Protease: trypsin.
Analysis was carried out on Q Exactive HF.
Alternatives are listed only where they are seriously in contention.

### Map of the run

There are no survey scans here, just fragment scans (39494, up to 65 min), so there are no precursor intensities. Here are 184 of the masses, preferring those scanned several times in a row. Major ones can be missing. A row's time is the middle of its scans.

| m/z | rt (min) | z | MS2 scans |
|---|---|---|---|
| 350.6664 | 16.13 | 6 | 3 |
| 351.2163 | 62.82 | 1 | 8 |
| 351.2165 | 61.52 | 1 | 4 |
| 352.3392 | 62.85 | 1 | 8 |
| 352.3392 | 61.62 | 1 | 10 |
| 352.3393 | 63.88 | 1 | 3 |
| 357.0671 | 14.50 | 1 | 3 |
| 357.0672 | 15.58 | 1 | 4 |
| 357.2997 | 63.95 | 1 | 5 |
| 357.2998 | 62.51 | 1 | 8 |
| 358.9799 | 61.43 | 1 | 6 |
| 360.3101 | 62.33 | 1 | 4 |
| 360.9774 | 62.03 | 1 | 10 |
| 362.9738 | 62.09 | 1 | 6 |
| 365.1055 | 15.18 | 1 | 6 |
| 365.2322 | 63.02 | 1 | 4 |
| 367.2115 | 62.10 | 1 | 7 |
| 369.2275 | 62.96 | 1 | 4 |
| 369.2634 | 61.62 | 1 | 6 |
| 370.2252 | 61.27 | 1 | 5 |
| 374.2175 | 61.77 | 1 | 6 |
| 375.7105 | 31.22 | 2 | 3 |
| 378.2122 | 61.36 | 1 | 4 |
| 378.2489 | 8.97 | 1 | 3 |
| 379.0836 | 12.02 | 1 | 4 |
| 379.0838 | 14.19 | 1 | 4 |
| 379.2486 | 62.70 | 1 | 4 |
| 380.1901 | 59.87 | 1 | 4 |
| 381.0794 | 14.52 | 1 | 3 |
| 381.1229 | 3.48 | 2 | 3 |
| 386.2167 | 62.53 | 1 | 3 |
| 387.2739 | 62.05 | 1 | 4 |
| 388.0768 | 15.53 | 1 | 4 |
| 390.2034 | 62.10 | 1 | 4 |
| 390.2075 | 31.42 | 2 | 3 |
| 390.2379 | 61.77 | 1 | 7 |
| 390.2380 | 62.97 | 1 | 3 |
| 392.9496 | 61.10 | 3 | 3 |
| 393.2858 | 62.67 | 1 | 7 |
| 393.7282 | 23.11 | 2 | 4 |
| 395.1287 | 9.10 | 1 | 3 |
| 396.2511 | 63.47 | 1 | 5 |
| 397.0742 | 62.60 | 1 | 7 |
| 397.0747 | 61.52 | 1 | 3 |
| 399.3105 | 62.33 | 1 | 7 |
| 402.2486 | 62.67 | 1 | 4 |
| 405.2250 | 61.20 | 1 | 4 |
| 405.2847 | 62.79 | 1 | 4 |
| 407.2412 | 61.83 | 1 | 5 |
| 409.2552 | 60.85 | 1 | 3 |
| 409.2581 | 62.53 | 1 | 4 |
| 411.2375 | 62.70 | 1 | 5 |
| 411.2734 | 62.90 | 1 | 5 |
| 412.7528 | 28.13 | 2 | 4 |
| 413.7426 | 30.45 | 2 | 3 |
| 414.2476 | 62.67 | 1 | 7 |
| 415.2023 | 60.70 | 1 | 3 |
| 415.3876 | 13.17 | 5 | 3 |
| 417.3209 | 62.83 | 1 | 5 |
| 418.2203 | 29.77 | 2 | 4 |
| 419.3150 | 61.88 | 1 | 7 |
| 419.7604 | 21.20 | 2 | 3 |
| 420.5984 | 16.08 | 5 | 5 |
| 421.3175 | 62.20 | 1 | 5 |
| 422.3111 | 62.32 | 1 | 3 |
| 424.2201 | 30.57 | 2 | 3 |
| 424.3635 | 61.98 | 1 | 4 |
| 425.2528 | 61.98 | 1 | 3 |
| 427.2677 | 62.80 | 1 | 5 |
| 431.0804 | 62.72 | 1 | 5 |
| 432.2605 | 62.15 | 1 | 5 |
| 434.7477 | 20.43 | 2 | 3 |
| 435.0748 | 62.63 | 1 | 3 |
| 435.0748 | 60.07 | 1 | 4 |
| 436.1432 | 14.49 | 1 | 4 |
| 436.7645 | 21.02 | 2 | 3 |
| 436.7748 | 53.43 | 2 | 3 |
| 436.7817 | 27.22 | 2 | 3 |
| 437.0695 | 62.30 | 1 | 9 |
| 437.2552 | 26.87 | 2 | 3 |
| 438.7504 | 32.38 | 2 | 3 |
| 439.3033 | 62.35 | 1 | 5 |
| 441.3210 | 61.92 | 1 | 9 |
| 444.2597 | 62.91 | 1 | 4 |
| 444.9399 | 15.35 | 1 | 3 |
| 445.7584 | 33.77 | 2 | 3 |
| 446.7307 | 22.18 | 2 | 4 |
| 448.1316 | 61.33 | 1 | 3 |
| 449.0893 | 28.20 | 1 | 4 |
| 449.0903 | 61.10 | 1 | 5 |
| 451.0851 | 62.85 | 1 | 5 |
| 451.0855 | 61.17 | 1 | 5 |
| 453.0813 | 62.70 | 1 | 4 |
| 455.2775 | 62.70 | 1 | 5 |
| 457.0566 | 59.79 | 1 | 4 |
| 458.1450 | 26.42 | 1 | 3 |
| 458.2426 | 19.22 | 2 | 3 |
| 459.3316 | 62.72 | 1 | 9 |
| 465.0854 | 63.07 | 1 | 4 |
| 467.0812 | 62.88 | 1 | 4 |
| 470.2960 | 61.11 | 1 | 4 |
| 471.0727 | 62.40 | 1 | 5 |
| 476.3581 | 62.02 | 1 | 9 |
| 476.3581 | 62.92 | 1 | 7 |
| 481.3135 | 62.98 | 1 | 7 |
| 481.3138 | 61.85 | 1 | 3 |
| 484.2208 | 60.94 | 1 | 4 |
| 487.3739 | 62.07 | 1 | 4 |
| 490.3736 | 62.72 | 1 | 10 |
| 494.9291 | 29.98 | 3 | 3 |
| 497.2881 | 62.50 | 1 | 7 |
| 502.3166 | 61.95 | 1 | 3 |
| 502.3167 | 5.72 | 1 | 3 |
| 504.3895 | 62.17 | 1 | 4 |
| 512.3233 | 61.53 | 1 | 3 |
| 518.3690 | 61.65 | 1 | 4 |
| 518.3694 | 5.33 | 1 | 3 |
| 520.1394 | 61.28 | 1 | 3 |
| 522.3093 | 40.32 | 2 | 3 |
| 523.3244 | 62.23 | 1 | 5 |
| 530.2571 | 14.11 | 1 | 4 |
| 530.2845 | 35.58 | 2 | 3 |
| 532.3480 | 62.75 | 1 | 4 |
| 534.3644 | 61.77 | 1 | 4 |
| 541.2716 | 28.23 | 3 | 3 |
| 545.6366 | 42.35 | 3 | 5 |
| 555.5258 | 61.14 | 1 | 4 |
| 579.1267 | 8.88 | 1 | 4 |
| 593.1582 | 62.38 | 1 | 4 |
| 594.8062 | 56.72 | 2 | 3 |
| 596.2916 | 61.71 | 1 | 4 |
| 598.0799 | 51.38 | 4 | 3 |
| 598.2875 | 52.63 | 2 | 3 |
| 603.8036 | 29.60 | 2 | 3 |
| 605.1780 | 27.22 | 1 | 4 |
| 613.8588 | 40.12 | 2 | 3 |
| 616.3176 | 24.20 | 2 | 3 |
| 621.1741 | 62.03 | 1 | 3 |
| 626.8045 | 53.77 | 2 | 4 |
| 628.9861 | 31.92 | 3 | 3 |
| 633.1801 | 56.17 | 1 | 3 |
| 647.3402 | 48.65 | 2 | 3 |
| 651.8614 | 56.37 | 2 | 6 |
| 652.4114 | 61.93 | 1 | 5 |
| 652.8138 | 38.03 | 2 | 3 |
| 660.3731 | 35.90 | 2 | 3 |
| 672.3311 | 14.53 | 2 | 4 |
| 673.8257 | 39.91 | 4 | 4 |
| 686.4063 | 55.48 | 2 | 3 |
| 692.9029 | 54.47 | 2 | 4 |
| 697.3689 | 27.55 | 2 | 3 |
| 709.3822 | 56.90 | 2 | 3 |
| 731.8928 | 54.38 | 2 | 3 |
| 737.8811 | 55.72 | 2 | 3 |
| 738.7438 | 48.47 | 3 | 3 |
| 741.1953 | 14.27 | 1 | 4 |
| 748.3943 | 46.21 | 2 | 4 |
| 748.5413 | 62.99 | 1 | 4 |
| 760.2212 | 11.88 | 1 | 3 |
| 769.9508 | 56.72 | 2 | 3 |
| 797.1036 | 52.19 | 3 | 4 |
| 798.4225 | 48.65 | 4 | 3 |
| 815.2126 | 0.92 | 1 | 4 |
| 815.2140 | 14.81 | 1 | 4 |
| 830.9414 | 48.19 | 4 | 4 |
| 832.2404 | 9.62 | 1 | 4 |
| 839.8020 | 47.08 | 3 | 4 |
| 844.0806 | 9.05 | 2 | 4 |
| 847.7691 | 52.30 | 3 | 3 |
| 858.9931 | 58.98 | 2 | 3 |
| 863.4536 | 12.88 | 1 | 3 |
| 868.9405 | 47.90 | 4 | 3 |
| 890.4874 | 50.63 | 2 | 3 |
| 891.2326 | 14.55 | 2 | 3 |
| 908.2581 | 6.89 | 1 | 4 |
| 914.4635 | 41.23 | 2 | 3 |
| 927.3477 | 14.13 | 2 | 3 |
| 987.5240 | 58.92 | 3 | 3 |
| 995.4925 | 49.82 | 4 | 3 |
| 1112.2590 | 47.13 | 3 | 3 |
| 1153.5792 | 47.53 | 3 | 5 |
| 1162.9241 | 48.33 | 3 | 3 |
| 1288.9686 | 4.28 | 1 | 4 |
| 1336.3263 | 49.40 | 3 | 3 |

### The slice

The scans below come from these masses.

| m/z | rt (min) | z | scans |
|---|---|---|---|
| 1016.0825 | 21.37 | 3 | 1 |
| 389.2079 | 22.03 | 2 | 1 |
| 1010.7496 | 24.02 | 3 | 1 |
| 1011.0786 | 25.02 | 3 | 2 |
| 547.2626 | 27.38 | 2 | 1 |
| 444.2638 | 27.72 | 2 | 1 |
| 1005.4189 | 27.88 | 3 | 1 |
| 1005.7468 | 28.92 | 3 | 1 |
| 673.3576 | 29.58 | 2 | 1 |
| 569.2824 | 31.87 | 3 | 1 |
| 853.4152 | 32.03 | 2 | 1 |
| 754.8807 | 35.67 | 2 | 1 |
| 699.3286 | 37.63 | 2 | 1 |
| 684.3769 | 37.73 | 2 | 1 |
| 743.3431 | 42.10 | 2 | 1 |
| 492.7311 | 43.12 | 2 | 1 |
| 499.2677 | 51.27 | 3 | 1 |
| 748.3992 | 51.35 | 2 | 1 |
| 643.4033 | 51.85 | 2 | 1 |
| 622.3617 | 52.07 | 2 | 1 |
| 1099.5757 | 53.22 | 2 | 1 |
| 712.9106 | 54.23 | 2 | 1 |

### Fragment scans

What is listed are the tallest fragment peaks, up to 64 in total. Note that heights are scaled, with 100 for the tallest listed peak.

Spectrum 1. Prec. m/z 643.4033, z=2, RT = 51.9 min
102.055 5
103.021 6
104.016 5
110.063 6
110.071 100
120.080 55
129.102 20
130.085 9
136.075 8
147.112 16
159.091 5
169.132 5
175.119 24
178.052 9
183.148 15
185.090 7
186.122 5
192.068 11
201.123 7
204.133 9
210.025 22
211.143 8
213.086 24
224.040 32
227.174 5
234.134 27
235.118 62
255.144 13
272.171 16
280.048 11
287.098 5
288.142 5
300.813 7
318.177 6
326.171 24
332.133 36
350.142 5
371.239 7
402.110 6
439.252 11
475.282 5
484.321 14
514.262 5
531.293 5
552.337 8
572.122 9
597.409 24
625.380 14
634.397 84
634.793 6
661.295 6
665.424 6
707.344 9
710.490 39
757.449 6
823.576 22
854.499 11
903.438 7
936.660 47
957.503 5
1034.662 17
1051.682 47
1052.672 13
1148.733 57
Peak annotations:
| m/z | ion |
|---|---|
| 175.12 | y1 +R |
| 272.17 | y2 +P |
| 371.24 | y3 +V |
| 484.32 | y4 +L |
| 597.41 | y5 +I |
| 710.49 | y6 +L |
| 823.58 | y7 +L |
| 936.66 | y8 +L |
| 1051.68 | y9 +D |
| 1148.73 | y10 +P |
| 235.12 | b2 +HP |
| 350.14 | b3 +D |
| 255.14 | y2-NH3 |
| 1034.66 | y9-NH3 |
| 332.13 | b3-H2O |
| 634.40 | p-H2O++ |
| 185.09 | internal PD-CO |
| 213.09 | internal PD |
| 227.17 | internal LL |
| 326.17 | internal PDL |
| 439.25 | internal PDLL |
| 552.34 | internal PDLLL |
| 665.42 | internal PDLLLI |
| 110.07 | H immonium |
Top hit: HPDLLLILVPR
Posterior probability: 99%
Close rivals: n/a

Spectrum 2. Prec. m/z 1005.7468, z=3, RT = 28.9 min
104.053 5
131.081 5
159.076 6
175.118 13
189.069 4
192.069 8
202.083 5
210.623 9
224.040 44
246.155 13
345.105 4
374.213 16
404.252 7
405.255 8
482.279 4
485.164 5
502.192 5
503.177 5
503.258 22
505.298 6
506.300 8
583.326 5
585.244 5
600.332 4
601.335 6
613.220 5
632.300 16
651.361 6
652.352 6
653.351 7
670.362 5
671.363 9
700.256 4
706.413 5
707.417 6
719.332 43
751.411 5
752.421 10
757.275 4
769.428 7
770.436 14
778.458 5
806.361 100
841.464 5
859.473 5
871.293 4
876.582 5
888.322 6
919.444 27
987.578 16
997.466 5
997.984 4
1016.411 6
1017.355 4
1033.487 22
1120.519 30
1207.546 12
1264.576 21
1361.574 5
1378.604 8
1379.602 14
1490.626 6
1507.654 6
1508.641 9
Peak annotations:
| m/z | ion |
|---|---|
| 175.12 | y1 +R |
| 246.16 | y2 +A |
| 374.21 | y3 +Q |
| 503.26 | y4 +E |
| 632.30 | y5 +E |
| 719.33 | y6 +S |
| 806.36 | y7 +S |
| 919.44 | y8 +L |
| 1033.49 | y9 +N |
| 1120.52 | y10 +S |
| 1207.55 | y11 +S |
| 1264.58 | y12 +G |
| 1378.60 | y13 +N |
| 1507.65 | y14 +E |
| 159.08 | b2 +SA |
| 503.18 | b5 +NN(deam)D |
| 1361.57 | y13-NH3 |
| 1490.63 | y14-NH3 |
| 485.16 | b5-H2O |
| 613.22 | b6-H2O |
| 700.26 | b7-H2O |
| 757.28 | b8-H2O |
| 888.32 | b9-H2O |
| 1017.36 | b11-NH3 |
| 131.08 | a2 |
| 189.07 | internal GM |
| 202.08 | internal SN |
| 345.11 | internal NN(deam)D |
| 104.05 | M immonium |
| 1379.60 | y13 iso1 |
Top hit: SANN(deam)DQSGMGAGAGTGMENGSSNLSSEEQAR
Posterior probability: 45%
Close rivals: SAN(deam)NDQSGMGAGAGTGMENGSSNLSSEEQAR (prob. 35%); SANNDQ(deam)SGMGAGAGTGMENGSSNLSSEEQAR (prob. 5%); SANNDQSGMGAGAGTGMEN(deam)GSSNLSSEEQAR (prob. 5%)
Too few site-determining ions to place the modification firmly.

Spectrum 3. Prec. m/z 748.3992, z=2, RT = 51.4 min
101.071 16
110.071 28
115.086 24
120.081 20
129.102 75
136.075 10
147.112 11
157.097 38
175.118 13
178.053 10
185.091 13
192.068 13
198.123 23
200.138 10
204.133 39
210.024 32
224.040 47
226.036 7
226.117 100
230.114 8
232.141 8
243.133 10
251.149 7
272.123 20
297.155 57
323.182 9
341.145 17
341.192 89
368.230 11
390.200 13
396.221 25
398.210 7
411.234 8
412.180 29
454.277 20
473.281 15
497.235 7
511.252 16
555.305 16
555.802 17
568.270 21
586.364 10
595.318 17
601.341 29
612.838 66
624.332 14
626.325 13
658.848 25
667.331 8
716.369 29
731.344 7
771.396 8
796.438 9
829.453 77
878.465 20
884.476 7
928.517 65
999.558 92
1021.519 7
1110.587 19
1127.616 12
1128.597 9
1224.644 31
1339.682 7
Peak annotations:
| m/z | ion |
|---|---|
| 147.11 | y1 +K |
| 204.13 | y2 +G |
| 341.19 | y3 +H |
| 454.28 | y4 +I |
| 601.34 | y5 +F |
| 716.37 | y6 +D |
| 829.45 | y7 +L |
| 928.52 | y8 +V |
| 999.56 | y9 +A |
| 1127.62 | y10 +Q |
| 612.84 | y11++ +P |
| 157.10 | b2 +GV |
| 272.12 | b3 +D |
| 497.24 | b5 +PQ |
| 568.27 | b6 +A |
| 667.33 | b7 +V |
| 323.18 | y3-H2O |
| 1110.59 | y10-NH3 |
| 555.31 | y10-H2O++ |
| 555.80 | y10-NH3++ |
| 129.10 | a2 |
| 198.12 | internal PQ-CO |
| 226.12 | internal PQ |
| 251.15 | internal IH |
| 297.16 | internal PQA |
| 341.15 | internal DPQ |
| 396.22 | internal PQAV |
| 412.18 | internal DPQA |
| 624.33 | internal PQAVLD |
| 101.07 | Q immonium |
| 110.07 | H immonium |
| 120.08 | F immonium |
Top hit: GVDPQAVLDFIHGK
Posterior probability: 99%
Close rivals: n/a

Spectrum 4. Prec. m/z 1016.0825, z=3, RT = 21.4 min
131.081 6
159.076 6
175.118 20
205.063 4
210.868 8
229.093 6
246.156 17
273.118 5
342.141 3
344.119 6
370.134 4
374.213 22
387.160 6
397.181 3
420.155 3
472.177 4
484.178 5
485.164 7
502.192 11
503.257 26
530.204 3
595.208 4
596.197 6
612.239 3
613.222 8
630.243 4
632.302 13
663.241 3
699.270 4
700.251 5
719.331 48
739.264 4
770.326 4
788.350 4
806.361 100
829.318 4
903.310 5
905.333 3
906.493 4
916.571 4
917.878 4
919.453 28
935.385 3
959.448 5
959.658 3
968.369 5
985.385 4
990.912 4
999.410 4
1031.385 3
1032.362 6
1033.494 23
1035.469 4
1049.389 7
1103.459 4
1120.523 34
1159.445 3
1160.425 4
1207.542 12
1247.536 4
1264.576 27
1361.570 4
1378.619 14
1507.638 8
Peak annotations:
| m/z | ion |
|---|---|
| 175.12 | y1 +R |
| 246.16 | y2 +A |
| 374.21 | y3 +Q |
| 503.26 | y4 +E |
| 632.30 | y5 +E |
| 719.33 | y6 +S |
| 806.36 | y7 +S |
| 919.45 | y8 +L |
| 1033.49 | y9 +N |
| 1120.52 | y10 +S |
| 1207.54 | y11 +S |
| 1264.58 | y12 +G |
| 1378.62 | y13 +N |
| 1507.64 | y14 +E |
| 935.39 | y18++ |
| 999.41 | y20++ +GA |
| 159.08 | b2 +SA |
| 273.12 | b3 +N |
| 387.16 | b4 +N |
| 502.19 | b5 +D |
| 630.24 | b6 +Q |
| 1049.39 | b11 |
| 788.35 | y7-H2O |
| 1247.54 | y12-NH3 |
| 1361.57 | y13-NH3 |
| 990.91 | y20-NH3++ |
| 370.13 | b4-NH3 |
| 484.18 | b5-H2O |
| 485.16 | b5-NH3 |
| 612.24 | b6-H2O |
| 613.22 | b6-NH3 |
| 699.27 | b7-H2O |
| 700.25 | b7-NH3 |
| 903.31 | b9-H2O |
| 1031.39 | b11-H2O |
| 1032.36 | b11-NH3 |
| 1159.45 | b13-H2O |
| 1160.43 | b13-NH3 |
| 131.08 | a2 |
| 205.06 | internal GM(ox) |
| 229.09 | internal NN |
| 344.12 | internal NND |
| 420.16 | internal QSGM(ox) |
| 472.18 | internal NNDQ |
Top hit: SANNDQSGM(ox)GAGAGTGM(ox)ENGSSNLSSEEQAR
Posterior probability: 99%
Close rivals: n/a

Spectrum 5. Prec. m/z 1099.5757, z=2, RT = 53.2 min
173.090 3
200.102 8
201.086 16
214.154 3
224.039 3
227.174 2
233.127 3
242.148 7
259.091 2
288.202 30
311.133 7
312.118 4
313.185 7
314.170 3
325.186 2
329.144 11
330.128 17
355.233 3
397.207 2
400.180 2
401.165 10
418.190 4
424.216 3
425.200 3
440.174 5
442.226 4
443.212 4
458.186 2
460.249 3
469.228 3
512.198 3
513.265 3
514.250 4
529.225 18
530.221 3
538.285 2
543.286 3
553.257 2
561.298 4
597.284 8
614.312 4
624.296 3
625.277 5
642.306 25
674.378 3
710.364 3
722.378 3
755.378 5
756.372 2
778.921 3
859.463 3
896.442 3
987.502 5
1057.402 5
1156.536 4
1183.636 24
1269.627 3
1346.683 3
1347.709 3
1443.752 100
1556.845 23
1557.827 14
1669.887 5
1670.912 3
Peak annotations:
| m/z | ion |
|---|---|
| 288.20 | y2 +IR |
| 460.25 | y4 +GD |
| 561.30 | y5 +T |
| 674.38 | y6 +L |
| 859.46 | y8 +NA |
| 1183.64 | y11 +PVQ |
| 1443.75 | y13 +PY |
| 722.38 | y13++ |
| 1556.85 | y14 +L |
| 778.92 | y14++ |
| 201.09 | b2 +AE |
| 330.13 | b3 +E |
| 401.17 | b4 +A |
| 529.23 | b5 +Q |
| 642.31 | b6 +I |
| 543.29 | y5-H2O |
| 312.12 | b3-H2O |
| 512.20 | b5-NH3 |
| 624.30 | b6-H2O |
| 625.28 | b6-NH3 |
| 173.09 | a2 |
| 614.31 | a6 |
| 200.10 | internal AQ |
| 214.15 | internal QI-CO |
| 227.17 | internal IL |
| 242.15 | internal QI |
| 259.09 | internal EE |
| 311.13 | internal EAQ-H2O |
| 313.19 | internal AQI |
| 325.19 | internal PVQ |
| 329.14 | internal EAQ |
| 355.23 | internal QIL |
| 442.23 | internal EAQI |
| 458.19 | internal EEAQ |
Top hit: AEEAQILPYPVQNALTGDIR
Posterior probability: 99%
Close rivals: n/a

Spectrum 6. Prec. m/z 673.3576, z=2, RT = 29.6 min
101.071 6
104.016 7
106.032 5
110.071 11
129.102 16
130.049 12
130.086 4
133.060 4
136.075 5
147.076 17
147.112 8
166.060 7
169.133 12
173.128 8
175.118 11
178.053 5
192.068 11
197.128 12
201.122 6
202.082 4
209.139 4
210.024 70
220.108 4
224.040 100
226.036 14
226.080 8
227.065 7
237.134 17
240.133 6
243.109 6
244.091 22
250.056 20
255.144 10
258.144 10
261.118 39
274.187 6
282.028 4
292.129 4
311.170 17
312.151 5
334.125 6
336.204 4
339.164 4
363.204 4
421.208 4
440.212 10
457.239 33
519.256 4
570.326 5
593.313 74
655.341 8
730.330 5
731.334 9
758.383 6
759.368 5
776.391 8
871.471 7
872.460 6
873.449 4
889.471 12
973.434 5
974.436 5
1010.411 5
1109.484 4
Peak annotations:
| m/z | ion |
|---|---|
| 147.08 | y1 +Q |
| 261.12 | y2 +N |
| 457.24 | y4 +PV |
| 570.33 | y5 +I |
| 258.14 | b2 +EK |
| 421.21 | b3 +Y |
| 339.16 | b6++ +QGA |
| 776.39 | b7 +V |
| 889.47 | b8 +I |
| 130.05 | y1-NH3 |
| 243.11 | y2-H2O |
| 244.09 | y2-NH3 |
| 440.21 | y4-NH3 |
| 240.13 | b2-H2O |
| 758.38 | b7-H2O |
| 759.37 | b7-NH3 |
| 871.47 | b8-H2O |
| 311.17 | internal PVN |
| 101.07 | Q immonium |
| 136.08 | Y immonium |
Top hit: EKYQGAVIPVNQ
Posterior probability: 95%
Close rivals: n/a

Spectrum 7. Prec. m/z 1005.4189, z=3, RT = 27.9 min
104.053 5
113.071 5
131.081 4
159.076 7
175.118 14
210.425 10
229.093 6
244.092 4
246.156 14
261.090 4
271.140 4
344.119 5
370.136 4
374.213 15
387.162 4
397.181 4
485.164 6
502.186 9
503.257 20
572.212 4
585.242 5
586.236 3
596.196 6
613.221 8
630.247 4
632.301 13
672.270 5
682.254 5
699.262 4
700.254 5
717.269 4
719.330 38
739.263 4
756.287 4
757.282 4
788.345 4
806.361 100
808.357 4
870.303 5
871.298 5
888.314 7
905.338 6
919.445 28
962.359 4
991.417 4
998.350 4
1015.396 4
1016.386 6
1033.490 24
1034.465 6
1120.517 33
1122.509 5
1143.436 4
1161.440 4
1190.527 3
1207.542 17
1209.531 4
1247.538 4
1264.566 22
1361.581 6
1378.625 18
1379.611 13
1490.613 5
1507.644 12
Against scan 4, the neutral mass is about 31.99 Da lighter. Recurring here: that scan's y7, y8, y9, y10, y11, y12, y13 and y14.
Peak annotations:
| m/z | ion |
|---|---|
| 175.12 | y1 +R |
| 246.16 | y2 +A |
| 374.21 | y3 +Q |
| 503.26 | y4 +E |
| 632.30 | y5 +E |
| 719.33 | y6 +S |
| 806.36 | y7 +S |
| 919.45 | y8 +L |
| 1033.49 | y9 +N |
| 1120.52 | y10 +S |
| 1207.54 | y11 +S |
| 1264.57 | y12 +G |
| 1378.63 | y13 +N |
| 1507.64 | y14 +E |
| 991.42 | y20++ |
| 159.08 | b2 +SA |
| 387.16 | b4 +NN |
| 502.19 | b5 +D |
| 630.25 | b6 +Q |
| 717.27 | b7 +S |
| 905.34 | b9 +GM |
| 962.36 | b10 +G |
| 1161.44 | b13 +AGA |
| 788.35 | y7-H2O |
| 1190.53 | y11-NH3 |
| 1247.54 | y12-NH3 |
| 1361.58 | y13-NH3 |
| 1490.61 | y14-NH3 |
| 370.14 | b4-NH3 |
| 485.16 | b5-NH3 |
| 613.22 | b6-NH3 |
| 699.26 | b7-H2O |
| 700.25 | b7-NH3 |
| 756.29 | b8-H2O |
| 757.28 | b8-NH3 |
| 888.31 | b9-NH3 |
| 1015.40 | b11-H2O |
| 1016.39 | b11-NH3 |
| 1143.44 | b13-H2O |
| 131.08 | a2 |
| 229.09 | internal NN |
| 244.09 | internal DQ |
| 261.09 | internal ME |
| 344.12 | internal NND |
| 104.05 | M immonium |
Top hit: SANNDQSGMGAGAGTGMENGSSNLSSEEQAR
Posterior probability: 99%
Close rivals: n/a

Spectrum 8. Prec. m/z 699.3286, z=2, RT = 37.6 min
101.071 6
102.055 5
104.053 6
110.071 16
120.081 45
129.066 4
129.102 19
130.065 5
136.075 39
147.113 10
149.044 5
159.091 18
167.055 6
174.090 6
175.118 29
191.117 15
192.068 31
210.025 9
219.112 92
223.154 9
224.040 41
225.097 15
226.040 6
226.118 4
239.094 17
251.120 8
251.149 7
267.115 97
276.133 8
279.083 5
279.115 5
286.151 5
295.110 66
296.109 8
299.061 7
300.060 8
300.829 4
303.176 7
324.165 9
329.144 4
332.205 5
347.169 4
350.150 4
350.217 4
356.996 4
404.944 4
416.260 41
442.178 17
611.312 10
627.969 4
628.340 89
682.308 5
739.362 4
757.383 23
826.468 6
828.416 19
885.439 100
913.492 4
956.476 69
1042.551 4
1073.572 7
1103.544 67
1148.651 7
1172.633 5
Peak annotations:
| m/z | ion |
|---|---|
| 175.12 | y1 +R |
| 303.18 | y2 +Q |
| 416.26 | y3 +I |
| 628.34 | y5 +PD |
| 757.38 | y6 +E |
| 828.42 | y7 +A |
| 885.44 | y8 +G |
| 956.48 | y9 +A |
| 1103.54 | y10 +F |
| 295.11 | b2 +YM |
| 442.18 | b3 +F |
| 286.15 | y2-NH3 |
| 611.31 | y5-NH3 |
| 267.12 | a2 |
| 129.07 | internal AG |
| 191.12 | internal FA-CO |
| 219.11 | internal FA |
| 251.12 | internal MF-CO |
| 276.13 | internal FAG |
| 279.12 | internal MF |
| 329.14 | internal AGAE |
| 347.17 | internal FAGA |
| 350.15 | internal MFA |
| 101.07 | Q immonium |
| 102.06 | E immonium |
| 104.05 | M immonium |
| 120.08 | F immonium |
| 136.08 | Y immonium |
Top hit: YMFAGAEPDIQR
Posterior probability: 99%
Close rivals: n/a

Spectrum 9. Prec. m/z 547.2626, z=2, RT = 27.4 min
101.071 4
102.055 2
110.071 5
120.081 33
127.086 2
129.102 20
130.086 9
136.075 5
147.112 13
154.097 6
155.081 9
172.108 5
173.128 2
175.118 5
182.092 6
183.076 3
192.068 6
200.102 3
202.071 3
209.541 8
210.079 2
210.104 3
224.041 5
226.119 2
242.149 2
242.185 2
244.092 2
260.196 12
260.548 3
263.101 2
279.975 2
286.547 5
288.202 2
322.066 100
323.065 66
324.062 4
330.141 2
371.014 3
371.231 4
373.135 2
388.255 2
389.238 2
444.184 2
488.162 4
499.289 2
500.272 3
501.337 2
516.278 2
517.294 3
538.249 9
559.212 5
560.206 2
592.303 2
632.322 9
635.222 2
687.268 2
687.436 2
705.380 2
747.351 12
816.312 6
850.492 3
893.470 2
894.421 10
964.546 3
Peak annotations:
| m/z | ion |
|---|---|
| 147.11 | y1 +K |
| 260.20 | y2 +L |
| 389.24 | y3 +E |
| 517.29 | y4 +Q |
| 632.32 | y5 +D |
| 747.35 | y6 +D |
| 894.42 | y7 +F |
| 200.10 | b2 +QA |
| 129.10 | y1-H2O |
| 130.09 | y1-NH3 |
| 242.19 | y2-H2O |
| 371.23 | y3-H2O |
| 499.29 | y4-H2O |
| 500.27 | y4-NH3 |
| 182.09 | b2-H2O |
| 183.08 | b2-NH3 |
| 330.14 | b3-NH3 |
| 444.18 | b4-H2O |
| 559.21 | b5-H2O |
| 687.27 | b6-H2O |
| 816.31 | b7-H2O |
| 101.07 | a1 |
| 172.11 | a2 |
| 538.25 | p-H2O++ |
| 373.14 | internal DQE |
| 488.16 | internal DDQE |
| 102.06 | E immonium |
| 120.08 | F immonium |
Top hit: QAFDDQELK
Posterior probability: 99%
Close rivals: n/a

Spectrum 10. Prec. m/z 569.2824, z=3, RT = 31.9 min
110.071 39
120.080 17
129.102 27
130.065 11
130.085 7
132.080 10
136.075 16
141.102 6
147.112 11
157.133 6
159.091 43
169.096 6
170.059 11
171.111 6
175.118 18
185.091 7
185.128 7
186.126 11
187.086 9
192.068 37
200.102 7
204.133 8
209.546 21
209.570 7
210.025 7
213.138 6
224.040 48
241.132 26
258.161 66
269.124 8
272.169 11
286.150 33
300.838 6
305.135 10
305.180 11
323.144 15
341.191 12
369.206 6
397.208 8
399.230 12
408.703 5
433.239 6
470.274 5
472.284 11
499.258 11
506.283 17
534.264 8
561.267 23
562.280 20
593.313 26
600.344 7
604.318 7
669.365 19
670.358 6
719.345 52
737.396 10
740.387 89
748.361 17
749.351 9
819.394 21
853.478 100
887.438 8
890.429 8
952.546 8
Peak annotations:
| m/z | ion |
|---|---|
| 147.11 | y1 +K |
| 305.18 | y3 +SA |
| 433.24 | y4 +Q |
| 562.28 | y5 +E |
| 748.36 | y6 +W |
| 819.39 | y7 +A |
| 890.43 | y8 +A |
| 323.14 | b3 +NAH |
| 604.32 | b6 +PIA |
| 719.35 | b7 +D |
| 408.70 | b8++ +P |
| 887.44 | b9 +A |
| 129.10 | y1-H2O |
| 130.09 | y1-NH3 |
| 305.14 | b3-H2O |
| 397.21 | internal PIAD |
| 110.07 | H immonium |
| 159.09 | W immonium |
Top hit: NAHPIADPAAWEQSAK
Posterior probability: 99%
Close rivals: n/a
Further peaks fit a co-eluting peptide: WVLAVAGTHGK, charge 2, m/z 569.82; its peaks: y2 204.13, y3 341.19, b4 470.27, y5 499.26, y7 669.37

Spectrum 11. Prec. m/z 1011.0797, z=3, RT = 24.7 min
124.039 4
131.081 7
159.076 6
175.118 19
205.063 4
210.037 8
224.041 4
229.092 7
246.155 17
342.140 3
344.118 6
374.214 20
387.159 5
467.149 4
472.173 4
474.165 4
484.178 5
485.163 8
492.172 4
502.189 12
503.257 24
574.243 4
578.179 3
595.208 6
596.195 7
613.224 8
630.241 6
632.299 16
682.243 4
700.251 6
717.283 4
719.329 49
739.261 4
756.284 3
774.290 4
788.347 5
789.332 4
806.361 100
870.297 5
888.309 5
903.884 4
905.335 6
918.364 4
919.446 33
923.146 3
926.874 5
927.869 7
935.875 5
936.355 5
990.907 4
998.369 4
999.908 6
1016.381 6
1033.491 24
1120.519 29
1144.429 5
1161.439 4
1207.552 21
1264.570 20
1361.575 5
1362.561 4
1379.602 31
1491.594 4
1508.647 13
Relative to scan 4, this peptide measures about 15.01 Da lighter. Recurring here: scan 4's y5, y6, y7, y8, y9, y10, y11 and y12.
Peak annotations:
| m/z | ion |
|---|---|
| 175.12 | y1 +R |
| 246.16 | y2 +A |
| 374.21 | y3 +Q |
| 503.26 | y4 +E |
| 632.30 | y5 +E |
| 719.33 | y6 +S |
| 806.36 | y7 +S |
| 919.45 | y8 +L |
| 1033.49 | y9 +N |
| 1120.52 | y10 +S |
| 1207.55 | y11 +S |
| 1264.57 | y12 +G |
| 1379.60 | y13 +N(deam) |
| 1508.65 | y14 +E |
| 935.88 | y18++ |
| 999.91 | y20++ +GA |
| 159.08 | b2 +SA |
| 387.16 | b4 +NN |
| 502.19 | b5 +D |
| 630.24 | b6 +Q |
| 717.28 | b7 +S |
| 774.29 | b8 +G |
| 905.34 | b9 +M |
| 1161.44 | b13 |
| 788.35 | y7-H2O |
| 789.33 | y7-NH3 |
| 1361.58 | y13-H2O |
| 1362.56 | y13-NH3 |
| 1491.59 | y14-NH3 |
| 903.88 | y18-CH4SO++ |
| 926.87 | y18-H2O++ |
| 990.91 | y20-H2O++ |
| 484.18 | b5-H2O |
| 485.16 | b5-NH3 |
| 613.22 | b6-NH3 |
| 700.25 | b7-NH3 |
| 756.28 | b8-H2O |
| 888.31 | b9-NH3 |
| 1016.38 | b11-NH3 |
| 1144.43 | b13-NH3 |
| 131.08 | a2 |
| 205.06 | internal GM(ox) |
| 229.09 | internal NN |
| 344.12 | internal NND |
Top hit: SANNDQSGMGAGAGTGM(ox)EN(deam)GSSNLSSEEQAR
Posterior probability: 99%
Close rivals: n/a

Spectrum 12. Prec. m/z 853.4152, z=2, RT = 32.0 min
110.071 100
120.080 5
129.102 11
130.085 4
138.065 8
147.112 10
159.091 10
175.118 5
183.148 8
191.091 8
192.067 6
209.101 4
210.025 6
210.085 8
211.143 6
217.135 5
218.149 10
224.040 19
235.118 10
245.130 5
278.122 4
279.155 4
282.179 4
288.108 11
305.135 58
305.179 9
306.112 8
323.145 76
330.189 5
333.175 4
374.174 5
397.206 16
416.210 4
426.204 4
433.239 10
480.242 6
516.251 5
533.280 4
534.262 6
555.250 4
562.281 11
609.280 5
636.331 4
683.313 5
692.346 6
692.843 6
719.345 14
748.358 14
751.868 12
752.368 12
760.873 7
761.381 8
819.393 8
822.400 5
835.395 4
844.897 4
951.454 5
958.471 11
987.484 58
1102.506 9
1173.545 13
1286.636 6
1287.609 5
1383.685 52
Same neutral mass as scan 10, in a different charge state and at about the same time. The peaks in common include scan 10's b3, b7, y1, y3, y4, y5, y6 and y7.
Peak annotations:
| m/z | ion |
|---|---|
| 147.11 | y1 +K |
| 218.15 | y2 +A |
| 305.18 | y3 +S |
| 433.24 | y4 +Q |
| 562.28 | y5 +E |
| 748.36 | y6 +W |
| 819.39 | y7 +A |
| 987.48 | y9 +PA |
| 1102.51 | y10 +D |
| 1173.55 | y11 +A |
| 1286.64 | y12 +I |
| 1383.69 | y13 +P |
| 692.35 | y13++ |
| 760.87 | y14++ +H |
| 323.15 | b3 +NAH |
| 533.28 | b5 +PI |
| 719.35 | b7 +AD |
| 958.47 | b10 +PAA |
| 129.10 | y1-H2O |
| 130.09 | y1-NH3 |
| 416.21 | y4-NH3 |
| 751.87 | y14-H2O++ |
| 752.37 | y14-NH3++ |
| 305.14 | b3-H2O |
| 516.25 | b5-NH3 |
| 844.90 | p-NH3++ |
| 183.15 | internal PI-CO |
| 209.10 | internal AH |
| 211.14 | internal PI |
| 235.12 | internal HP |
| 282.18 | internal PIA |
| 397.21 | internal PIAD |
| 555.25 | internal PAAWE |
| 683.31 | internal PAAWEQ |
| 110.07 | H immonium |
| 159.09 | W immonium |
| 692.84 | y13++ iso1 |
| 761.38 | y14++ iso1 |
Top hit: NAHPIADPAAWEQSAK
Posterior probability: 99%
Close rivals: n/a

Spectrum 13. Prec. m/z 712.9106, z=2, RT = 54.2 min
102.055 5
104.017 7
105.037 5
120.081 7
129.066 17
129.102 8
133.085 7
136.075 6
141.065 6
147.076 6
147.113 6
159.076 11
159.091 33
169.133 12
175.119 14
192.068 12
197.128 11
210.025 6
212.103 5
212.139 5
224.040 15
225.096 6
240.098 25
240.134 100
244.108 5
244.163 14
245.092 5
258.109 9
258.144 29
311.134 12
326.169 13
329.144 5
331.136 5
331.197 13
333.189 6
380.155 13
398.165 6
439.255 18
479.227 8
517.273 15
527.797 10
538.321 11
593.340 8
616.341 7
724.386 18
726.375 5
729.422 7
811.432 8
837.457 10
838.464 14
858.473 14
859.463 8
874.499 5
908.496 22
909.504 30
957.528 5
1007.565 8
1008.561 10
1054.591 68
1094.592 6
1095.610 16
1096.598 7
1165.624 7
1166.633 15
Peak annotations:
| m/z | ion |
|---|---|
| 147.11 | y1 +K |
| 244.16 | y2 +P |
| 331.20 | y3 +S |
| 517.27 | y4 +W |
| 616.34 | y5 +V |
| 729.42 | y6 +L |
| 858.47 | y7 +E |
| 957.53 | y8 +V |
| 1054.59 | y9 +P |
| 527.80 | y9++ |
| 159.08 | b2 +GT |
| 258.14 | b3 +V |
| 129.10 | y1-H2O |
| 141.07 | b2-H2O |
| 240.13 | b3-H2O |
| 169.13 | internal PV-CO |
| 197.13 | internal PV |
| 326.17 | internal PVE |
| 439.26 | internal IPVE |
| 538.32 | internal PVELV |
| 102.06 | E immonium |
| 159.09 | W immonium |
Top hit: GTVIPVELVWSPK
Posterior probability: 99%
Close rivals: n/a
Further peaks fit a co-eluting peptide: EQASVALMFLTGR, charge 2, m/z 711.87; its peaks: y1 175.12, b2 258.11, b3 329.14, y3 333.19, y5 593.34, y7 837.46, y8 908.50, y9 1007.57, y10 1094.59

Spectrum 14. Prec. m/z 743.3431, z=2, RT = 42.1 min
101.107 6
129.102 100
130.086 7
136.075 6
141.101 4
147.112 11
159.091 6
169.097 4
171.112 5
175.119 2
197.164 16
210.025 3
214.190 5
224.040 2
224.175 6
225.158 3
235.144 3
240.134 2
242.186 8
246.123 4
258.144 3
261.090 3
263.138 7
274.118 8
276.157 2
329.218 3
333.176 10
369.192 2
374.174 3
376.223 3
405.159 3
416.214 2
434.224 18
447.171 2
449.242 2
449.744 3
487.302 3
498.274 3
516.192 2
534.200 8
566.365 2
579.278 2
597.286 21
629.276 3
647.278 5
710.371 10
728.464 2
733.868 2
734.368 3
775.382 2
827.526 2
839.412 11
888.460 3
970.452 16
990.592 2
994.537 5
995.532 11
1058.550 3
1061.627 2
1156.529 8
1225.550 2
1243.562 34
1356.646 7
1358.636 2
Peak annotations: none
Top hit: no peptide assigned
Seems to contain ions of: KISWMEIYTGEK, charge 2, m/z 742.88; its peaks: y1 147.11, b2 242.19, y2 276.16, b3 329.22, y3 333.18, y4 434.22, y5 597.29, y6 710.37, b6 775.38, y7 839.41, b7 888.46, y8 970.45, y9 1156.53, y10 1243.56, y11 1356.65

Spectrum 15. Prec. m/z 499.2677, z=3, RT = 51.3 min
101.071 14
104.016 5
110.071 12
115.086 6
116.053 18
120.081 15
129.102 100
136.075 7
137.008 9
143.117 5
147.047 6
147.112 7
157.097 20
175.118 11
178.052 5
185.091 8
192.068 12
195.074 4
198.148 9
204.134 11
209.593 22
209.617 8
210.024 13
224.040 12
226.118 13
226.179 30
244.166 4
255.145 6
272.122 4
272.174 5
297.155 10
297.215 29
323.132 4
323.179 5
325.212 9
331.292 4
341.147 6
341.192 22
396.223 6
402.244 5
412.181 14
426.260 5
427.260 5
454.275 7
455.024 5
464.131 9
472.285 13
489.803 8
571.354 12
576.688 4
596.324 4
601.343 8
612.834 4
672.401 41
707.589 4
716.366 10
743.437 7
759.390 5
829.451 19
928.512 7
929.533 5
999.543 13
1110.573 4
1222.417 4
Same neutral mass as scan 3, in a different charge state and at about the same time. Recurring here: that scan's y3, y4, y5, y6, y7, y8, y9 and y11++.
Peak annotations:
| m/z | ion |
|---|---|
| 147.11 | y1 +K |
| 204.13 | y2 +G |
| 341.19 | y3 +H |
| 454.28 | y4 +I |
| 601.34 | y5 +F |
| 716.37 | y6 +D |
| 829.45 | y7 +L |
| 928.51 | y8 +V |
| 999.54 | y9 +A |
| 612.83 | y11++ +PQ |
| 157.10 | b2 +GV |
| 272.12 | b3 +D |
| 323.18 | y3-H2O |
| 1110.57 | y10-NH3 |
| 129.10 | a2 |
| 297.16 | internal PQA |
| 396.22 | internal PQAV |
| 412.18 | internal DPQA |
| 101.07 | Q immonium |
| 110.07 | H immonium |
| 120.08 | F immonium |
Top hit: GVDPQAVLDFIHGK
Posterior probability: 99%
Close rivals: n/a

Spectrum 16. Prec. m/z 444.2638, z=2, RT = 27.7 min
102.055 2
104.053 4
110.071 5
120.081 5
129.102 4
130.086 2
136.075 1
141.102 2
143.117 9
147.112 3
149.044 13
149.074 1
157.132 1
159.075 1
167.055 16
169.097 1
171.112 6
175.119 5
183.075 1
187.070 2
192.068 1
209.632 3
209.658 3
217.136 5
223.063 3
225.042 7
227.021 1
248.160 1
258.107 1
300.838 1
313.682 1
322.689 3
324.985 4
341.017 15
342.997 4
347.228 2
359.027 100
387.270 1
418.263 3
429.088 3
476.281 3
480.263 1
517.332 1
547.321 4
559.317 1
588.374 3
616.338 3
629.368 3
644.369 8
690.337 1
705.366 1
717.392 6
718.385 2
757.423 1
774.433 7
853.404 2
Peak annotations:
| m/z | ion |
|---|---|
| 147.11 | y1 +K |
| 347.23 | y3 +SL |
| 418.26 | y4 +A |
| 517.33 | y5 +V |
| 588.37 | y6 +A |
| 774.43 | y8 +GE |
| 171.11 | b2 +LG |
| 129.10 | y1-H2O |
| 130.09 | y1-NH3 |
| 143.12 | a2 |
| 102.06 | E immonium |
Top hit: LGEAVASLK
Posterior probability: 90%
Close rivals: n/a

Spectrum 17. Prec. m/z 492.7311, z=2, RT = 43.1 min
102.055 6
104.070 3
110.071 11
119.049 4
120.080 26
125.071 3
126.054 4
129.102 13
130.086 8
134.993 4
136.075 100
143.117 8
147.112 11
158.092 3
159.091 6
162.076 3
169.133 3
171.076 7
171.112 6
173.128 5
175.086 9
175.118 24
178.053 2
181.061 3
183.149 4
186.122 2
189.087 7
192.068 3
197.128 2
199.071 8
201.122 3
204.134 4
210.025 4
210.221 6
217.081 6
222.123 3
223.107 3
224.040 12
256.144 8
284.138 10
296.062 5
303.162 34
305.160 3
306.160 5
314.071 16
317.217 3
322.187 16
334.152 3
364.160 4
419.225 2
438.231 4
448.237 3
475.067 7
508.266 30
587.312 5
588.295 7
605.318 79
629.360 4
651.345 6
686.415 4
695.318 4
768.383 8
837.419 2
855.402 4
Peak annotations:
| m/z | ion |
|---|---|
| 175.12 | y1 +R |
| 322.19 | y2 +F |
| 508.27 | y3 +W |
| 605.32 | y4 +P |
| 303.16 | y4++ |
| 768.38 | y5 +Y |
| 217.08 | b2 +ES |
| 158.09 | y1-NH3 |
| 305.16 | y2-NH3 |
| 588.30 | y4-NH3 |
| 199.07 | b2-H2O |
| 102.06 | a1 |
| 189.09 | a2 |
| 256.14 | internal PW-CO |
| 284.14 | internal PW |
| 306.16 | internal WF-CO |
| 334.15 | internal WF |
| 120.08 | F immonium |
| 136.08 | Y immonium |
| 159.09 | W immonium |
Top hit: ESYPWFR
Posterior probability: 99%
Close rivals: n/a

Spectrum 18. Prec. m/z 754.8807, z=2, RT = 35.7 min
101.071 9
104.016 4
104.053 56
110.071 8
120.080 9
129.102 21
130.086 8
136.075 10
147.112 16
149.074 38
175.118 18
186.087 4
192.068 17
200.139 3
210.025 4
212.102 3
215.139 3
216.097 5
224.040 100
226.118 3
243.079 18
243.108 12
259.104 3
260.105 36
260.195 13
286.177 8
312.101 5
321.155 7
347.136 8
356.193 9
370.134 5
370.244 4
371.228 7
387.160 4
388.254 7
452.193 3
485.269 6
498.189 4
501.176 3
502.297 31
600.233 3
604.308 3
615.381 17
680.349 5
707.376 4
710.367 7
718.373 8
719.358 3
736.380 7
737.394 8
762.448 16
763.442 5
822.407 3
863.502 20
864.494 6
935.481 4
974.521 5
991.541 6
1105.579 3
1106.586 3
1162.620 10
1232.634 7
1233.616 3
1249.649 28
Peak annotations:
| m/z | ion |
|---|---|
| 147.11 | y1 +K |
| 260.20 | y2 +L |
| 388.25 | y3 +Q |
| 502.30 | y4 +N |
| 615.38 | y5 +I |
| 762.45 | y6 +F |
| 863.50 | y7 +T |
| 1162.62 | y10 +GNQ |
| 1249.65 | y11 +S |
| 260.11 | b2 +MQ |
| 347.14 | b3 +S |
| 129.10 | y1-H2O |
| 130.09 | y1-NH3 |
| 370.24 | y3-H2O |
| 371.23 | y3-NH3 |
| 485.27 | y4-NH3 |
| 974.52 | y8-NH3 |
| 1232.63 | y11-NH3 |
| 680.35 | y12-H2O++ |
| 243.08 | b2-NH3 |
| 501.18 | b5-NH3 |
| 216.10 | internal QS |
| 243.11 | internal NQ |
| 259.10 | internal SGN |
| 356.19 | internal INQ |
| 387.16 | internal QSGN |
| 101.07 | Q immonium |
| 104.05 | M immonium |
| 120.08 | F immonium |
Top hit: MQSGNQTFINQLK
Posterior probability: 99%
Close rivals: n/a

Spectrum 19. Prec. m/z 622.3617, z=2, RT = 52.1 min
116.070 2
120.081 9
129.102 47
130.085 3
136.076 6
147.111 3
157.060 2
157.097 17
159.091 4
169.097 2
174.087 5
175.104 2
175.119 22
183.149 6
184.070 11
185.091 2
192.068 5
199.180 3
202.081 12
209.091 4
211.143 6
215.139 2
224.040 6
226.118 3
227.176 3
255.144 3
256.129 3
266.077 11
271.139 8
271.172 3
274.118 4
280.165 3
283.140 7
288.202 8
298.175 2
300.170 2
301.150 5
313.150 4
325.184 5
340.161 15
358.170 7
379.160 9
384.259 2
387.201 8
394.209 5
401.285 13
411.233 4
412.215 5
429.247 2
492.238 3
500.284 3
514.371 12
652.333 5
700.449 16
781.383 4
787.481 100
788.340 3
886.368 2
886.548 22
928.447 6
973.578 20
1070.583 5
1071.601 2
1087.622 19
Peak annotations:
| m/z | ion |
|---|---|
| 175.12 | y1 +R |
| 288.20 | y2 +I |
| 401.29 | y3 +L |
| 514.37 | y4 +L |
| 700.45 | y5 +W |
| 787.48 | y6 +S |
| 886.55 | y7 +V |
| 973.58 | y8 +S |
| 1087.62 | y9 +N |
| 157.10 | b2 +GV |
| 271.14 | b3 +N |
| 358.17 | b4 +S |
| 271.17 | y2-NH3 |
| 384.26 | y3-NH3 |
| 340.16 | b4-H2O |
| 129.10 | a2 |
| 174.09 | internal NS-CO |
| 184.07 | internal NS-H2O |
| 199.18 | internal LL-CO |
| 202.08 | internal NS |
| 227.18 | internal LL |
| 274.12 | internal SW |
| 283.14 | internal VNS-H2O |
| 300.17 | internal WL |
| 301.15 | internal VNS |
| 387.20 | internal SWL |
| 500.28 | internal SWLL |
| 159.09 | W immonium |
Top hit: GVNSVSWLLIR
Posterior probability: 99%
Close rivals: n/a

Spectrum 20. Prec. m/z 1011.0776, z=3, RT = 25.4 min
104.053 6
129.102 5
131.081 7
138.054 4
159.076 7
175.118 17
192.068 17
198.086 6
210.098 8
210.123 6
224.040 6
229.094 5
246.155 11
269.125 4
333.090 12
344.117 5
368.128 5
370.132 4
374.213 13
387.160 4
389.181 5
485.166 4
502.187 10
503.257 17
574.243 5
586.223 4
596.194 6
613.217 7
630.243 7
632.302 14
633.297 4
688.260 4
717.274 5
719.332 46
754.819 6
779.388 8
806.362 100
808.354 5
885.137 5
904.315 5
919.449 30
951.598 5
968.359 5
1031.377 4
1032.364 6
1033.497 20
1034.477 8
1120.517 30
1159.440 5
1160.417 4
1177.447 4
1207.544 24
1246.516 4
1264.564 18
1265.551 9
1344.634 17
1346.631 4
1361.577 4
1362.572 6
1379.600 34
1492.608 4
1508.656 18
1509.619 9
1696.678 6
The same precursor as scan 11. A modification may sit on another residue here, which would move the fragments between the two sites. Recurring here: that scan's y7, y8, y9, y10, y11, y12, y13 and y14.
Peak annotations:
| m/z | ion |
|---|---|
| 175.12 | y1 +R |
| 246.16 | y2 +A |
| 374.21 | y3 +Q |
| 503.26 | y4 +E |
| 632.30 | y5 +E |
| 719.33 | y6 +S |
| 806.36 | y7 +S |
| 919.45 | y8 +L |
| 1033.50 | y9 +N |
| 1120.52 | y10 +S |
| 1207.54 | y11 +S |
| 1264.56 | y12 +G |
| 1379.60 | y13 +N(deam) |
| 1508.66 | y14 +E |
| 754.82 | y14++ |
| 1696.68 | y16 +GM |
| 159.08 | b2 +SA |
| 387.16 | b4 +NN |
| 502.19 | b5 +D |
| 630.24 | b6 +Q |
| 717.27 | b7 +S |
| 1177.45 | b13 |
| 1361.58 | y13-H2O |
| 1362.57 | y13-NH3 |
| 370.13 | b4-NH3 |
| 485.17 | b5-NH3 |
| 613.22 | b6-NH3 |
| 904.32 | b9-NH3 |
| 1031.38 | b11-H2O |
| 1032.36 | b11-NH3 |
| 1159.44 | b13-H2O |
| 1160.42 | b13-NH3 |
| 131.08 | a2 |
| 229.09 | internal NN |
| 344.12 | internal NND |
| 104.05 | M immonium |
Top hit: SANNDQSGM(ox)GAGAGTGMEN(deam)GSSNLSSEEQAR
Posterior probability: 90%
Close rivals: n/a

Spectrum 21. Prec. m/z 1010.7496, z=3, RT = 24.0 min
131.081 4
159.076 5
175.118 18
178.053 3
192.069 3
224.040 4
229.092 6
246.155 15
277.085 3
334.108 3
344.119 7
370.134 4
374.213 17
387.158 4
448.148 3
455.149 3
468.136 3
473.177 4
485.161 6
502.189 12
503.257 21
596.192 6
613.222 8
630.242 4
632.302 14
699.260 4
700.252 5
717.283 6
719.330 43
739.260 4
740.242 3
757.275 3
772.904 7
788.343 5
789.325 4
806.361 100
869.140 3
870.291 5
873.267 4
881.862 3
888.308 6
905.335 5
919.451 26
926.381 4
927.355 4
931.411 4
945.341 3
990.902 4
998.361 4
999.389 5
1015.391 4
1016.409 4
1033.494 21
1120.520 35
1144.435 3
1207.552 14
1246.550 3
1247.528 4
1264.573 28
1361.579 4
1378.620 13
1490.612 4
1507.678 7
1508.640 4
Relative to scan 4, the neutral mass is about 16.00 Da lighter. The peaks in common include scan 4's y6, y7, y8, y9, y10, y11, y12 and y13.
Peak annotations:
| m/z | ion |
|---|---|
| 175.12 | y1 +R |
| 246.16 | y2 +A |
| 374.21 | y3 +Q |
| 503.26 | y4 +E |
| 632.30 | y5 +E |
| 719.33 | y6 +S |
| 806.36 | y7 +S |
| 919.45 | y8 +L |
| 1033.49 | y9 +N |
| 1120.52 | y10 +S |
| 1207.55 | y11 +S |
| 1264.57 | y12 +G |
| 1378.62 | y13 +N |
| 159.08 | b2 +SA |
| 387.16 | b4 +NN |
| 502.19 | b5 +D |
| 630.24 | b6 +Q |
| 717.28 | b7 +S |
| 905.34 | b9 +GM |
| 788.34 | y7-H2O |
| 789.33 | y7-NH3 |
| 1246.55 | y12-H2O |
| 1361.58 | y13-NH3 |
| 926.38 | y18-H2O++ |
| 990.90 | y20-NH3++ |
| 370.13 | b4-NH3 |
| 485.16 | b5-NH3 |
| 613.22 | b6-NH3 |
| 699.26 | b7-H2O |
| 700.25 | b7-NH3 |
| 757.28 | b8-NH3 |
| 888.31 | b9-NH3 |
| 945.34 | b10-NH3 |
| 1015.39 | b11-H2O |
| 1144.44 | b13-NH3 |
| 131.08 | a2 |
| 229.09 | internal NN |
| 277.09 | internal M(ox)E |
| 334.11 | internal GM(ox)E |
| 344.12 | internal NND |
| 448.15 | internal GM(ox)EN |
Top hit: SANNDQSGMGAGAGTGM(ox)ENGSSNLSSEEQAR
Posterior probability: 98%
Close rivals: n/a

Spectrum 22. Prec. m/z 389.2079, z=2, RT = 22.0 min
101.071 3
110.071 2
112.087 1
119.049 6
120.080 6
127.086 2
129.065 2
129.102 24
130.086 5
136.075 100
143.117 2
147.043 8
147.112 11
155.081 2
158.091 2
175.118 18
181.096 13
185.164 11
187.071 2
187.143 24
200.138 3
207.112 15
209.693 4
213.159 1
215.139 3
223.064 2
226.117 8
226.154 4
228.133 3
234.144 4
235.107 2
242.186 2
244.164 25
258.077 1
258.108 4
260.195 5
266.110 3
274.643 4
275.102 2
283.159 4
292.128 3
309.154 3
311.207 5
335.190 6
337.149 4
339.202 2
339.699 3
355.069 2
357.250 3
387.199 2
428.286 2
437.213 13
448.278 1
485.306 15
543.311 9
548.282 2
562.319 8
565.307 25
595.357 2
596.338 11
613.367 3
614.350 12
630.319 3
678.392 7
Peak annotations:
| m/z | ion |
|---|---|
| 147.11 | y1 +K |
| 244.16 | y2 +P |
| 357.25 | y3 +L |
| 543.31 | y5 +GE |
| 614.35 | y6 +A |
| 235.11 | b2 +YA |
| 292.13 | b3 +G |
| 129.10 | y1-H2O |
| 130.09 | y1-NH3 |
| 226.15 | y2-H2O |
| 596.34 | y6-H2O |
| 207.11 | a2 |
| 258.11 | internal AGE |
| 136.08 | Y immonium |
Top hit: YAGELPK
Posterior probability: 90%
Close rivals: n/a

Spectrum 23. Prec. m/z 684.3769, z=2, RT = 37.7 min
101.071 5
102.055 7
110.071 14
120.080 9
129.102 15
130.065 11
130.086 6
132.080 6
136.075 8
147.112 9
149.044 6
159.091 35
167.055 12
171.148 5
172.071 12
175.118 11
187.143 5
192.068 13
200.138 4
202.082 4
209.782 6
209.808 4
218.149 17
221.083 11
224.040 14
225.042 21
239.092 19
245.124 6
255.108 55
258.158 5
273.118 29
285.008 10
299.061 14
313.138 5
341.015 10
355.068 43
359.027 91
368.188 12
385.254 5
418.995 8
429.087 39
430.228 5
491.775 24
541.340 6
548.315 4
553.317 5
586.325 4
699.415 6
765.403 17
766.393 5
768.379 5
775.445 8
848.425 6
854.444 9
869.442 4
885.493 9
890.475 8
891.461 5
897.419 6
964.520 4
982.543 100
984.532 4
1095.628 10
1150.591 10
Peak annotations:
| m/z | ion |
|---|---|
| 147.11 | y1 +K |
| 218.15 | y2 +A |
| 430.23 | y4 +PD |
| 586.33 | y5 +R |
| 699.42 | y6 +L |
| 885.49 | y7 +W |
| 982.54 | y8 +P |
| 491.78 | y8++ |
| 1095.63 | y9 +L |
| 548.32 | y9++ |
| 172.07 | b2 +NG |
| 273.12 | b3 +T |
| 1150.59 | b10 |
| 129.10 | y1-H2O |
| 130.09 | y1-NH3 |
| 200.14 | y2-H2O |
| 255.11 | b3-H2O |
| 368.19 | b4-H2O |
| 245.12 | a3 |
| 765.40 | internal PWLRPD |
| 159.09 | W immonium |
Top hit: NGTLPWLRPDAK
Posterior probability: 99%
Close rivals: n/a

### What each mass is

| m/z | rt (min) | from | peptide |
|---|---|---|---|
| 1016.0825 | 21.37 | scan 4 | SANNDQSGM(ox)GAGAGTGM(ox)ENGSSNLSSEEQAR |
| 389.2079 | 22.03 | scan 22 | YAGELPK |
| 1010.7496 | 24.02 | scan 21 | SANNDQSGMGAGAGTGM(ox)ENGSSNLSSEEQAR |
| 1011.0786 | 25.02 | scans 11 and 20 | SANNDQSGMGAGAGTGM(ox)EN(deam)GSSNLSSEEQAR |
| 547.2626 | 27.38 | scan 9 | QAFDDQELK |
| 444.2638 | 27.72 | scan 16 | LGEAVASLK |
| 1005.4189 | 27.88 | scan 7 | SANNDQSGMGAGAGTGMENGSSNLSSEEQAR |
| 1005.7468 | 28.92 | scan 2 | SANN(deam)DQSGMGAGAGTGMENGSSNLSSEEQAR (site uncertain) |
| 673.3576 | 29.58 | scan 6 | EKYQGAVIPVNQ |
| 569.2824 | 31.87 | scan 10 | NAHPIADPAAWEQSAK |
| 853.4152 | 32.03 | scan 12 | NAHPIADPAAWEQSAK |
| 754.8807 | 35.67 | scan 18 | MQSGNQTFINQLK |
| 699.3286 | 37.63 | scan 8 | YMFAGAEPDIQR |
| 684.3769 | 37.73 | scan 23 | NGTLPWLRPDAK |
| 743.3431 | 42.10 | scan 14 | unknown |
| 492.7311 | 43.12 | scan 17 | ESYPWFR |
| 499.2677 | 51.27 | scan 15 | GVDPQAVLDFIHGK |
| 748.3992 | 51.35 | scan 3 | GVDPQAVLDFIHGK |
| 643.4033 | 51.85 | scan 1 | HPDLLLILVPR |
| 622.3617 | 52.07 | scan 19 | GVNSVSWLLIR |
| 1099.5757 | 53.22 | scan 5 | AEEAQILPYPVQNALTGDIR |
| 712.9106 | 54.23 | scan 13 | GTVIPVELVWSPK |